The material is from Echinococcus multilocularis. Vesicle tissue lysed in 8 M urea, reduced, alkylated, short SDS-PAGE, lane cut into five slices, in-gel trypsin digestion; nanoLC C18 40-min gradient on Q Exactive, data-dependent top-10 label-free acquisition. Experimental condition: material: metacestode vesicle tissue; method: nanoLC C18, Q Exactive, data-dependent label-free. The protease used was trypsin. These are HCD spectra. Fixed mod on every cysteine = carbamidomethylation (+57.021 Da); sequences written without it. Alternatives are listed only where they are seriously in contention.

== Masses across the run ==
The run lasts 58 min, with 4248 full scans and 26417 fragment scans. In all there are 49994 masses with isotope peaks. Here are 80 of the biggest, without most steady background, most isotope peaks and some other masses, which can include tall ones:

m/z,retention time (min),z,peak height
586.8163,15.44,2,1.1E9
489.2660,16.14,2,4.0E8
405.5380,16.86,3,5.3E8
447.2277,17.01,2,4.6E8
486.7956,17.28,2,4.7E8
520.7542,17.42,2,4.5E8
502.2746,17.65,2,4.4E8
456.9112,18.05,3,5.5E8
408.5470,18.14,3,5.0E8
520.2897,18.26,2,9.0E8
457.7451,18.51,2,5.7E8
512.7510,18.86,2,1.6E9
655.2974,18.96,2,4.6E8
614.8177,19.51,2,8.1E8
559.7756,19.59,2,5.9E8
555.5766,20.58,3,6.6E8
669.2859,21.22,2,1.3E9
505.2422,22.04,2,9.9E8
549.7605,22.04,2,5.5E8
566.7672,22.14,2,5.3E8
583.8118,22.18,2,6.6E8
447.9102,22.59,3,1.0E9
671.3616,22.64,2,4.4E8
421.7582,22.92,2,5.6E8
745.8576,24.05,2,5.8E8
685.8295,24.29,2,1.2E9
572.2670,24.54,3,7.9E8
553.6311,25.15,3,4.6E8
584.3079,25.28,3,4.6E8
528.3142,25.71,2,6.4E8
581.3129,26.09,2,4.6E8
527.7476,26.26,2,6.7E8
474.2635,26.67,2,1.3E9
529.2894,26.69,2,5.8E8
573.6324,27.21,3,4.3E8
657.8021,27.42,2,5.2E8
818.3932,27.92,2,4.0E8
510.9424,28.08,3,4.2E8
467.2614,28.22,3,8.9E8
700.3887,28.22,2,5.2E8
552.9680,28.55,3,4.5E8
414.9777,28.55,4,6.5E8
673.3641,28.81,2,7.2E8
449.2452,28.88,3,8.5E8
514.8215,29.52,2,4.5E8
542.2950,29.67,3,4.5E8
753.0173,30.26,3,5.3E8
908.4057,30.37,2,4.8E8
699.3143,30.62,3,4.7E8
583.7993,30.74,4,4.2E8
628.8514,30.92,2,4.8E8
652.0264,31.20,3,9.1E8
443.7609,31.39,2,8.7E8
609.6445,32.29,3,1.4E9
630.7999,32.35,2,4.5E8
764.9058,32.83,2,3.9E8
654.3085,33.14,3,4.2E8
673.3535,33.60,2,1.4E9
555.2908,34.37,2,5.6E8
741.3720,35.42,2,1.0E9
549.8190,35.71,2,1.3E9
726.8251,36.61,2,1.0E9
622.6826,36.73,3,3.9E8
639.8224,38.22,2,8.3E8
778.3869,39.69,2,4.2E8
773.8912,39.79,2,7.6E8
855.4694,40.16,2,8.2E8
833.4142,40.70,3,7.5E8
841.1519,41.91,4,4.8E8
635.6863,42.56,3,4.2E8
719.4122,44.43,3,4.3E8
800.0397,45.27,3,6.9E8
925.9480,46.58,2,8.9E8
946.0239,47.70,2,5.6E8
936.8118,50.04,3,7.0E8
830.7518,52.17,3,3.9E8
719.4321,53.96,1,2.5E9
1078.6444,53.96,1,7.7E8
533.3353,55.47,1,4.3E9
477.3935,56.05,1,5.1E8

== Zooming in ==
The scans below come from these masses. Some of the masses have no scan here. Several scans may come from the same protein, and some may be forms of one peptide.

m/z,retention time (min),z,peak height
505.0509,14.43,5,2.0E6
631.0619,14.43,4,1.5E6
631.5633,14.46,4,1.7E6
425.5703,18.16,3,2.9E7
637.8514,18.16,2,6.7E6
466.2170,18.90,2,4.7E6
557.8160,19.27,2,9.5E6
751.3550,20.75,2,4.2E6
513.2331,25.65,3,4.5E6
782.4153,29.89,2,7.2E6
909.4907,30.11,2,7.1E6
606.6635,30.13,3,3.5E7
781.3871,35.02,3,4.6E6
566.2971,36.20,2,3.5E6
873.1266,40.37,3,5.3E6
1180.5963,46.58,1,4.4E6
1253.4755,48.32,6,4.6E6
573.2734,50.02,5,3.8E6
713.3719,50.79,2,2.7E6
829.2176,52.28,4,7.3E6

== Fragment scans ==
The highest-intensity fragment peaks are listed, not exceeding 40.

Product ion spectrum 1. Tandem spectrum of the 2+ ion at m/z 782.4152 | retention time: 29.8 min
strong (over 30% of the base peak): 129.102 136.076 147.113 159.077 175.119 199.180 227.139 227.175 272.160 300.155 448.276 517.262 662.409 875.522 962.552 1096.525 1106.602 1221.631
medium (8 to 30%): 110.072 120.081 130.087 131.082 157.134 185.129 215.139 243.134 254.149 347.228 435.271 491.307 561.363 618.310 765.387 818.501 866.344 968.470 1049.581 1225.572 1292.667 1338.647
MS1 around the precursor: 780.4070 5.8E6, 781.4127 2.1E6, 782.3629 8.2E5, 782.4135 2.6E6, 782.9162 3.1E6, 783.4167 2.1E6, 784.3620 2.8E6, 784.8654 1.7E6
Likeliest peptide: SALADGSSGGVTLTSLK, probability 0.99
Source protein: Antigen EM13 (EM13, Q07840)
Identified fragments: [(147.113, "y1"), (347.228, "y3"), (448.276, "y4"), (561.363, "y5"), (662.409, "y6"), (818.501, "y8"), (875.522, "y9"), (962.552, "y10"), (1049.581, "y11"), (1106.602, "y12"), (1221.631, "y13"), (1292.667, "y14"), (159.077, "b2"), (272.160, "b3"), (129.102, "y1-H2O"), (130.087, "y1-NH3"), (254.149, "b3-H2O"), (131.082, "a2"), (157.134, "internal-AL-CO"), (185.129, "internal-AL"), (215.139, "internal-TL"), (300.155, "internal-LAD")]

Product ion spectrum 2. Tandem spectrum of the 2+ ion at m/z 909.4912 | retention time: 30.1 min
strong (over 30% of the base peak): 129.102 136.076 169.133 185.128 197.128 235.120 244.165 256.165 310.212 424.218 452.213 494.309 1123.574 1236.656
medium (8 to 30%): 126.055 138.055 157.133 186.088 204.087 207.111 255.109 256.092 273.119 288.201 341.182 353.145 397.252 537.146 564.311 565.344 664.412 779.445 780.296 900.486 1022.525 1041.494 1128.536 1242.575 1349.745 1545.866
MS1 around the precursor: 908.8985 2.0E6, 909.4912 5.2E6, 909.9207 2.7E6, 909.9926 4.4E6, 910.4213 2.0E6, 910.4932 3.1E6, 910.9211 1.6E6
Likeliest peptide: QGSPVLITNEDVAPHLK, probability 0.99
Source protein: glutamine--fructose-6-phosphate transaminase (isomerizing) (EmuJ_000097800, A0A087VYF2)
Identified fragments: [(397.252, "y3"), (494.309, "y4"), (565.344, "y5"), (664.412, "y6"), (779.445, "y7"), (1022.525, "y9"), (1123.574, "y10"), (1236.656, "y11"), (1349.745, "y12"), (1545.866, "y14"), (186.088, "b2"), (273.119, "b3"), (129.102, "y1-H2O"), (255.109, "b3-H2O"), (256.092, "b3-NH3"), (353.145, "b4-NH3"), (452.213, "b5-NH3"), (564.311, "b6-H2O"), (900.486, "precursor-H2O²⁺"), (169.133, "internal-PV-CO"), (197.128, "internal-PV"), (235.120, "internal-PH"), (310.212, "internal-PVL"), (341.182, "internal-GSPV")]

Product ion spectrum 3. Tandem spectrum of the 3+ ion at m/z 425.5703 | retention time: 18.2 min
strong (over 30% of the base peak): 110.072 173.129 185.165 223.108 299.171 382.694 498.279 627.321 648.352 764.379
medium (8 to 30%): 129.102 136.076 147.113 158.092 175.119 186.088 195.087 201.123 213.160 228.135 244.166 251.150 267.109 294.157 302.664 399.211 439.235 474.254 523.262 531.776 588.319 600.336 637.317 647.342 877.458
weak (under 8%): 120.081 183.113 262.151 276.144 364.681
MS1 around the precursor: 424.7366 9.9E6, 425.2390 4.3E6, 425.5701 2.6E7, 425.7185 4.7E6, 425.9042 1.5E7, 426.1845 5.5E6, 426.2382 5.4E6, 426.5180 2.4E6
Likeliest peptide: VLNALHEVHSR, probability 0.99
Source protein: glutamine--fructose-6-phosphate transaminase (isomerizing) (EmuJ_000097800, A0A087VYF2)
Identified fragments: [(175.119, "y1"), (262.151, "y2"), (399.211, "y3"), (498.279, "y4"), (627.321, "y5"), (764.379, "y6"), (382.694, "y6²⁺"), (877.458, "y7"), (439.235, "y7²⁺"), (531.776, "y9²⁺"), (588.319, "y10²⁺"), (213.160, "b2"), (158.092, "y1-NH3"), (523.262, "y9-NH3²⁺"), (185.165, "a2"), (186.088, "internal-NA"), (228.135, "internal-LN"), (251.150, "internal-LH"), (267.109, "internal-HE"), (299.171, "internal-LNA"), (110.072, "imm(H)")]

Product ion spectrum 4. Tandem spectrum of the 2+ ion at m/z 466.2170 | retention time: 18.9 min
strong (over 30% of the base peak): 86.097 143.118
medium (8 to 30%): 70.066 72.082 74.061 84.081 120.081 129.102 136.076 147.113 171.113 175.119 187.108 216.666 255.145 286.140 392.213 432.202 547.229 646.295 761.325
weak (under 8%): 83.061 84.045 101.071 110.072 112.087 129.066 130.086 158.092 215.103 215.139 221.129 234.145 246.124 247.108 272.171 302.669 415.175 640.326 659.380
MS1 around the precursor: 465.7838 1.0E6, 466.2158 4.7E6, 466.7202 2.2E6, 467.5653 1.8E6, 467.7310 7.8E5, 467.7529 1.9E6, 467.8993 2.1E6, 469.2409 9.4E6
Likeliest peptide: GLDVDCPR, probability 0.99
Source protein: glutamine--fructose-6-phosphate transaminase (isomerizing) (EmuJ_000097800, A0A087VYF2)
Identified fragments: [(175.119, "y1"), (272.171, "y2"), (432.202, "y3"), (547.229, "y4"), (646.295, "y5"), (761.325, "y6"), (171.113, "b2"), (286.140, "b3"), (158.092, "y1-NH3"), (255.145, "y2-NH3"), (415.175, "y3-NH3"), (143.118, "a2"), (187.108, "internal-DV-CO"), (215.103, "internal-DV"), (70.066, "imm(P)"), (72.082, "imm(V)"), (86.097, "imm(L/I)"), (112.087, "imm(R-NH3)")]

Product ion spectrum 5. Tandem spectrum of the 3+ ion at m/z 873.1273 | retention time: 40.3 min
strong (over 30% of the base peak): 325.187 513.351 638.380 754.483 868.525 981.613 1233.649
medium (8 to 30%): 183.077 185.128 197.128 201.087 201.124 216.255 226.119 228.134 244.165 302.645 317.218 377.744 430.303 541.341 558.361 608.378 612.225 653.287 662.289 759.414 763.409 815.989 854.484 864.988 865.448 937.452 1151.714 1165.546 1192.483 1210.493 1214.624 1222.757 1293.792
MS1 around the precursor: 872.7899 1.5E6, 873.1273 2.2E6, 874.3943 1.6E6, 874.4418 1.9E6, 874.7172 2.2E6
Likeliest peptide: EAEDNAELHSNIAAGLINPVQLGIK isolated at M+1, probability 0.90
Source protein: Antigen EM13 (EM13, Q07840)
Identified fragments: [(317.218, "y3"), (430.303, "y4"), (558.361, "y5"), (754.483, "y7"), (377.744, "y7²⁺"), (868.525, "y8"), (981.613, "y9"), (1151.714, "y11"), (1222.757, "y12"), (1293.792, "y13"), (201.087, "b2"), (1210.493, "b11"), (662.289, "b12²⁺"), (183.077, "b2-H2O"), (612.225, "b6-H2O"), (1192.483, "b11-H2O"), (653.287, "b12-H2O²⁺"), (185.128, "internal-IA"), (197.128, "internal-PV"), (228.134, "internal-NI"), (325.187, "internal-INP"), (608.378, "internal-PVQLGI")]

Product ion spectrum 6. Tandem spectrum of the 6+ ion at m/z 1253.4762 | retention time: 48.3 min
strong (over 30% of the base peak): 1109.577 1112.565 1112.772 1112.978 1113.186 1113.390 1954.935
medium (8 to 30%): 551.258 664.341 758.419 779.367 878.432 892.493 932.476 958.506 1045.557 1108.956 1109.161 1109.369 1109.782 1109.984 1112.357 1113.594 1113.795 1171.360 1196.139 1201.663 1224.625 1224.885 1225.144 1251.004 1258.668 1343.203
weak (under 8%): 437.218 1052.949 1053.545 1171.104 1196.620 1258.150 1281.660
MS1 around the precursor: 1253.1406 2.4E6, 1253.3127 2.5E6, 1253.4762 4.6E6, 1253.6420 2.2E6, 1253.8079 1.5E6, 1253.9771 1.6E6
Likeliest peptide: none found

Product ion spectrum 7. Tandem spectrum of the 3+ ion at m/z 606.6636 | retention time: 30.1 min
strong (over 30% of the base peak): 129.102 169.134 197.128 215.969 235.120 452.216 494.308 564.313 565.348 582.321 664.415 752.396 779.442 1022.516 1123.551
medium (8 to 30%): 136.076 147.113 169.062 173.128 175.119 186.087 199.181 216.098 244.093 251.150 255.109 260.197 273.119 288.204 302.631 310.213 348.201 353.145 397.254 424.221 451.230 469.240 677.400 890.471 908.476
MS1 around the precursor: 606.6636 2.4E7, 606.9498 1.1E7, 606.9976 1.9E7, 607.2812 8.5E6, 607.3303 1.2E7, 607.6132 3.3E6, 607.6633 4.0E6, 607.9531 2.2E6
The same neutral mass as scan 2, at another charge and at about the same time. The peaks in common include scan 2's b2, b3, y3, y4, y5, y6, y7 and y9.
Likeliest peptide: QGSPVLITNEDVAPHLK, probability 0.99
Source protein: glutamine--fructose-6-phosphate transaminase (isomerizing) (EmuJ_000097800, A0A087VYF2)
Identified fragments: [(147.113, "y1"), (260.197, "y2"), (397.254, "y3"), (494.308, "y4"), (565.348, "y5"), (664.415, "y6"), (779.442, "y7"), (908.476, "y8"), (1022.516, "y9"), (186.087, "b2"), (273.119, "b3"), (469.240, "b5"), (582.321, "b6"), (129.102, "y1-H2O"), (890.471, "y8-H2O"), (169.062, "b2-NH3"), (255.109, "b3-H2O"), (353.145, "b4-NH3"), (451.230, "b5-H2O"), (452.216, "b5-NH3"), (564.313, "b6-H2O"), (677.400, "b7-H2O"), (169.134, "internal-PV-CO"), (197.128, "internal-PV"), (216.098, "internal-TN"), (235.120, "internal-PH"), (244.093, "internal-NE"), (251.150, "internal-HL"), (310.213, "internal-PVL"), (348.201, "internal-PHL")]

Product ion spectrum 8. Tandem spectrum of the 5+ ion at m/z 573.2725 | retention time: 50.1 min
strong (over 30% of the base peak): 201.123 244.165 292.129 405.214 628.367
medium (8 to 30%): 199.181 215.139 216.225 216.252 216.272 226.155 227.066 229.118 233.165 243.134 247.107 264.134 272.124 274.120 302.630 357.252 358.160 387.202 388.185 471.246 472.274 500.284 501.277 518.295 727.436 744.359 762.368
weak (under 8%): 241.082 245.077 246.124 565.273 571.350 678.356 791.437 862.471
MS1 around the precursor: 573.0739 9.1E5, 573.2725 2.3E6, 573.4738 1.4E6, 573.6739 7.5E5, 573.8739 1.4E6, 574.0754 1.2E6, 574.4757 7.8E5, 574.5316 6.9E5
Likeliest peptide: unassigned

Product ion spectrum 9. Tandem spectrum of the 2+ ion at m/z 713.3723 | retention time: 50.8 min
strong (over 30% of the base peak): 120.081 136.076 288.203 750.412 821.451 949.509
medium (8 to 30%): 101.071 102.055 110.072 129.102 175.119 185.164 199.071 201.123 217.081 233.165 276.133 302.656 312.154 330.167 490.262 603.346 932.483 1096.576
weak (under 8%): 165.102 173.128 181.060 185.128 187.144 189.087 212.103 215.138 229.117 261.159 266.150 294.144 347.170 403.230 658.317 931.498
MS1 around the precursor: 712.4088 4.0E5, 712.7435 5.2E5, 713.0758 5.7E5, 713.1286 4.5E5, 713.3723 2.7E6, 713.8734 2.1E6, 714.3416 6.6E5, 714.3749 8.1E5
Likeliest peptide: ESLFQAFLSDLR, probability 0.99
Source protein: Transcription elongation regulator 1 (EmuJ_000862700, A0A068Y940)
Identified fragments: [(175.119, "y1"), (288.203, "y2"), (403.230, "y3"), (490.262, "y4"), (603.346, "y5"), (750.412, "y6"), (821.451, "y7"), (949.509, "y8"), (1096.576, "y9"), (217.081, "b2"), (330.167, "b3"), (931.498, "y8-H2O"), (932.483, "y8-NH3"), (199.071, "b2-H2O"), (312.154, "b3-H2O"), (658.317, "b6-H2O"), (102.055, "a1"), (189.087, "a2"), (173.128, "internal-SL-CO"), (201.123, "internal-SL"), (229.117, "internal-DL"), (233.165, "internal-LF-CO"), (261.159, "internal-LF"), (276.133, "internal-FQ"), (347.170, "internal-FQA"), (101.071, "imm(Q)"), (120.081, "imm(F)")]

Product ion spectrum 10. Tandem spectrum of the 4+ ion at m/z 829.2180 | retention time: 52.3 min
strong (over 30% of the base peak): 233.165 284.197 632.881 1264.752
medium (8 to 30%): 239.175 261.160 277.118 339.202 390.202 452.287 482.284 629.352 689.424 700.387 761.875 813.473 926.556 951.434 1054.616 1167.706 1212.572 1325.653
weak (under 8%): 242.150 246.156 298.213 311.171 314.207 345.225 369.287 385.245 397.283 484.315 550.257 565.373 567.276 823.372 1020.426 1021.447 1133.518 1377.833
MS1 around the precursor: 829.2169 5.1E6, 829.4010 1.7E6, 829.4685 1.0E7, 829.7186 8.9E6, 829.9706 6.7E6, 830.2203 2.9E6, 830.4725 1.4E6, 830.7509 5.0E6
Likeliest peptide: IFEIPHTVDCLQSILAVIPLQLLAFHVAR, probability 0.99
Source protein: glutamine--fructose-6-phosphate transaminase (isomerizing) (EmuJ_000097800, A0A087VYF2)
Identified fragments: [(246.156, "y2"), (345.225, "y3"), (482.284, "y4"), (629.352, "y5"), (700.387, "y6"), (813.473, "y7"), (926.556, "y8"), (1054.616, "y9"), (1167.706, "y10"), (1264.752, "y11"), (632.881, "y11²⁺"), (1377.833, "y12"), (689.424, "y12²⁺"), (261.160, "b2"), (390.202, "b3"), (1212.572, "b10"), (1325.653, "b11"), (761.875, "b13-H2O²⁺"), (233.165, "a2"), (242.150, "internal-LQ"), (277.118, "internal-FE"), (284.197, "internal-LAV"), (298.213, "internal-ILA"), (314.207, "internal-SIL"), (339.202, "internal-PLQ"), (385.245, "internal-SILA"), (397.283, "internal-ILAV"), (452.287, "internal-IPLQ"), (565.373, "internal-PLQLL")]

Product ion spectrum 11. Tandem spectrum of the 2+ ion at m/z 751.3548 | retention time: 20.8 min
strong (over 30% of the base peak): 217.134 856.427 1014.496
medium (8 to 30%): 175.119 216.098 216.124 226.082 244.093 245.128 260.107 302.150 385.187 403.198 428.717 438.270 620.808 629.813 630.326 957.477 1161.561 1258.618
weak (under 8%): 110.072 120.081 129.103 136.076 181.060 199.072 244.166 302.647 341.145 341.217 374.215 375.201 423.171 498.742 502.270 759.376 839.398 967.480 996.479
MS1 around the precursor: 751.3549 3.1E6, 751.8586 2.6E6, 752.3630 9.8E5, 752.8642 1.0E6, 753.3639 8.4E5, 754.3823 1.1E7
Likeliest peptide: NEPFGTPEQQAQR, probability 0.99
Source protein: a variant or close relative of Antigen EM13 (EM13, Q07840)
Identified fragments: [(175.119, "y1"), (374.215, "y3"), (502.270, "y4"), (630.326, "y5"), (759.376, "y6"), (856.427, "y7"), (428.717, "y7²⁺"), (957.477, "y8"), (1014.496, "y9"), (1161.561, "y10"), (1258.618, "y11"), (629.813, "y11²⁺"), (244.093, "b2"), (341.145, "b3"), (839.398, "y7-NH3"), (996.479, "y9-H2O"), (498.742, "y9-H2O²⁺"), (620.808, "y11-H2O²⁺"), (226.082, "b2-H2O"), (216.098, "a2"), (217.134, "internal-PF-CO"), (245.128, "internal-PF"), (302.150, "internal-PFG"), (403.198, "internal-PFGT"), (120.081, "imm(F)")]

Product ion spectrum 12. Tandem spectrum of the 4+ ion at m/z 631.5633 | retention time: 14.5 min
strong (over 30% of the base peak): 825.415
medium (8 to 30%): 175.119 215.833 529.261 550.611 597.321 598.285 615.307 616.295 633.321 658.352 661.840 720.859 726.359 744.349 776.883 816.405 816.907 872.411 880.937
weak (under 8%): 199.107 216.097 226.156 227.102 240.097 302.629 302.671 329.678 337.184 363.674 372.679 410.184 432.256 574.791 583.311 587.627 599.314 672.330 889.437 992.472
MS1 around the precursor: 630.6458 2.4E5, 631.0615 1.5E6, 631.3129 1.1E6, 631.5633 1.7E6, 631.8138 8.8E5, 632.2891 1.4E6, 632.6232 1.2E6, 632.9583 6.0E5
Likeliest peptide: KPESSSQQPTEEHRLEPEKER isolated at M+2, probability 0.99
Source protein: Transcription elongation regulator 1 (EmuJ_000862700, A0A068Y940)
Identified fragments: [(175.119, "y1"), (432.256, "y3"), (658.352, "y5"), (329.678, "y5²⁺"), (597.321, "y9²⁺"), (661.840, "y10²⁺"), (726.359, "y11²⁺"), (776.883, "y12²⁺"), (825.415, "y13²⁺"), (550.611, "y13³⁺"), (889.437, "y14²⁺"), (226.156, "b2"), (529.261, "b5"), (616.295, "b6"), (744.349, "b7"), (372.679, "b7²⁺"), (872.411, "b8"), (816.405, "y13-H2O²⁺"), (816.907, "y13-NH3²⁺"), (880.937, "y14-NH3²⁺"), (337.184, "b3-H2O"), (598.285, "b6-H2O"), (363.674, "b7-H2O²⁺"), (199.107, "internal-PT"), (216.097, "internal-SQ"), (227.102, "internal-PE")]

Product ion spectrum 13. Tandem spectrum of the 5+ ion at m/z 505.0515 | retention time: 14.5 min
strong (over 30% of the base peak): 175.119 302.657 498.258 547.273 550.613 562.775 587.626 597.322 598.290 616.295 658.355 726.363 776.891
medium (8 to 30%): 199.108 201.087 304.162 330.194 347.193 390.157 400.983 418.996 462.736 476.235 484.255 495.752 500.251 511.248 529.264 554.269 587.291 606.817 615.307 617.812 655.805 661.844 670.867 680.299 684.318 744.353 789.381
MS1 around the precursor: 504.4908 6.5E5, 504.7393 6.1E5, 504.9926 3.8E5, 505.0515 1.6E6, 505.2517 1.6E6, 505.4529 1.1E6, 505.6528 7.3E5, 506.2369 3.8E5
Likeliest peptide: KPESSSQQPTEEHRLEPEKER, probability 0.99
Source protein: Transcription elongation regulator 1 (EmuJ_000862700, A0A068Y940)
Identified fragments: [(175.119, "y1"), (304.162, "y2"), (658.355, "y5"), (597.322, "y9²⁺"), (661.844, "y10²⁺"), (726.363, "y11²⁺"), (776.891, "y12²⁺"), (550.613, "y13³⁺"), (529.264, "b5"), (616.295, "b6"), (744.353, "b7"), (511.248, "b5-H2O"), (598.290, "b6-H2O"), (476.235, "b9-H2O²⁺"), (199.108, "internal-PT")]

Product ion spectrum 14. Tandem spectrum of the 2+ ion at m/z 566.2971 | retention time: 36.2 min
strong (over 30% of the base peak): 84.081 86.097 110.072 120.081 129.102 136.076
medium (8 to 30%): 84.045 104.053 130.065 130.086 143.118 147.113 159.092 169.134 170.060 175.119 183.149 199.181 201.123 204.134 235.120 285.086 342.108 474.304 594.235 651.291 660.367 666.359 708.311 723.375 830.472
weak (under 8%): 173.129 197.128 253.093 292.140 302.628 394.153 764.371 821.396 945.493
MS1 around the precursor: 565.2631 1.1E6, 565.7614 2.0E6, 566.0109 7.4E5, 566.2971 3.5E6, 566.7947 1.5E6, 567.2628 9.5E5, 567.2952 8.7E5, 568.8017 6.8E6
Likeliest peptide: WDGIADVLSR, probability 0.90
Source protein: Transcription elongation regulator 1 (EmuJ_000862700, A0A068Y940)
Identified fragments: [(175.119, "y1"), (474.304, "y4"), (660.367, "y6"), (830.472, "y8"), (945.493, "y9"), (86.097, "imm(L/I)"), (159.092, "imm(W)")]

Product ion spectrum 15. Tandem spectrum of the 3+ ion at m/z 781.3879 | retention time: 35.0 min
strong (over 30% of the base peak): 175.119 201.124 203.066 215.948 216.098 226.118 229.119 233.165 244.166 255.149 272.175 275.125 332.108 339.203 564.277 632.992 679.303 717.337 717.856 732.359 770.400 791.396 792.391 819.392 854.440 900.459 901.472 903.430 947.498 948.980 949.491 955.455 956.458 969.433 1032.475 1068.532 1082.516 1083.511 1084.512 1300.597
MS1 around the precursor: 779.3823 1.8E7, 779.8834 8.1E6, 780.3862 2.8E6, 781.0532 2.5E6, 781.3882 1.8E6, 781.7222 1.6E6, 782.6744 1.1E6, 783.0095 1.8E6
Likeliest peptide: VEDTPPYPDFVDDGRPGVPIR isolated at M+1, probability 0.90
Source protein: Antigen EM13 (EM13, Q07840)
Identified fragments: [(175.119, "y1"), (770.400, "y14²⁺"), (900.459, "y16²⁺"), (948.980, "y17²⁺"), (229.119, "b2"), (201.124, "a2")]

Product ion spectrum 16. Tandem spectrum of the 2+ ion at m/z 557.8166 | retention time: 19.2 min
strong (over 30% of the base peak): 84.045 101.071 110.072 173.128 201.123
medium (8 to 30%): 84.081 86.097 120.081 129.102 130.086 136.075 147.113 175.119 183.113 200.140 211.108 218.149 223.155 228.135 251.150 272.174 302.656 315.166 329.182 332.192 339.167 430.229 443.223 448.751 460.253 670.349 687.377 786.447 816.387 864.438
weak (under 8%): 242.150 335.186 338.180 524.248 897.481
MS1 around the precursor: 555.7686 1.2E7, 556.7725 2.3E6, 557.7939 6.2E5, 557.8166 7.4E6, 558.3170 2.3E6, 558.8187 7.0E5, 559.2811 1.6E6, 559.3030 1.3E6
Likeliest peptide: SLQVQVQNAK, probability 0.99
Source protein: Antigen EM13 (EM13, Q07840)
Identified fragments: [(147.113, "y1"), (218.149, "y2"), (332.192, "y3"), (460.253, "y4"), (687.377, "y6"), (786.447, "y7"), (201.123, "b2"), (329.182, "b3"), (897.481, "b8"), (129.102, "y1-H2O"), (130.086, "y1-NH3"), (200.140, "y2-H2O"), (315.166, "y3-NH3"), (443.223, "y4-NH3"), (670.349, "y6-NH3"), (183.113, "b2-H2O"), (173.128, "a2"), (228.135, "internal-QV"), (242.150, "internal-LQ"), (84.045, "imm(Q-NH3)"), (84.081, "imm(K-NH3)"), (86.097, "imm(L/I)"), (101.071, "imm(Q)")]

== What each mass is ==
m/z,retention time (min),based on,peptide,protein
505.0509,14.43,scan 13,KPESSSQQPTEEHRLEPEKER,Transcription elongation regulator 1 (A0A068Y940)
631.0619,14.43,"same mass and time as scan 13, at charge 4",KPESSSQQPTEEHRLEPEKER,Transcription elongation regulator 1 (A0A068Y940)
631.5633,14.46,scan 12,KPESSSQQPTEEHRLEPEKER isolated at M+2,Transcription elongation regulator 1 (A0A068Y940)
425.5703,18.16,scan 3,VLNALHEVHSR,glutamine--fructose-6-phosphate transaminase (isomerizing) (A0A087VYF2)
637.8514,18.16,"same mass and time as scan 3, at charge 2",VLNALHEVHSR,glutamine--fructose-6-phosphate transaminase (isomerizing) (A0A087VYF2)
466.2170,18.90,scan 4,GLDVDCPR,glutamine--fructose-6-phosphate transaminase (isomerizing) (A0A087VYF2)
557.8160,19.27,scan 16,SLQVQVQNAK,EM13
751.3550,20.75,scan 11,NEPFGTPEQQAQR,a variant or close relative of EM13
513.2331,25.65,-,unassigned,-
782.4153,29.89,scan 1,SALADGSSGGVTLTSLK,EM13
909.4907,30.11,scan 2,QGSPVLITNEDVAPHLK,glutamine--fructose-6-phosphate transaminase (isomerizing) (A0A087VYF2)
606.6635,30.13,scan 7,QGSPVLITNEDVAPHLK,glutamine--fructose-6-phosphate transaminase (isomerizing) (A0A087VYF2)
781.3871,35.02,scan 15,VEDTPPYPDFVDDGRPGVPIR isolated at M+1,EM13
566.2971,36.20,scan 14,WDGIADVLSR,Transcription elongation regulator 1 (A0A068Y940)
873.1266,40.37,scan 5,EAEDNAELHSNIAAGLINPVQLGIK isolated at M+1,EM13
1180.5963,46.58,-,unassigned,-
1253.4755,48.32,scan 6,unassigned,-
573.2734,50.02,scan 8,unassigned,-
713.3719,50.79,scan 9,ESLFQAFLSDLR,Transcription elongation regulator 1 (A0A068Y940)
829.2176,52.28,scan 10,IFEIPHTVDCLQSILAVIPLQLLAFHVAR,glutamine--fructose-6-phosphate transaminase (isomerizing) (A0A087VYF2)

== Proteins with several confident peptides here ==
- Scans 1, 5, 11, 15 and 16: 5 peptides of Antigen EM13 (EM13, Q07840) or of its close relatives.
- Scans 2, 3, 4, 7 and 10: 4 peptides of glutamine--fructose-6-phosphate transaminase (isomerizing) (EmuJ_000097800, A0A087VYF2). These scans cover residues 627-654, 660-688 and 691-698 of its 707 residues.
- Scans 9, 12, 13 and 14: 3 peptides of Transcription elongation regulator 1 (EmuJ_000862700, A0A068Y940). These scans cover residues 559-579, 838-849 and 1005-1014 of its 1178 residues.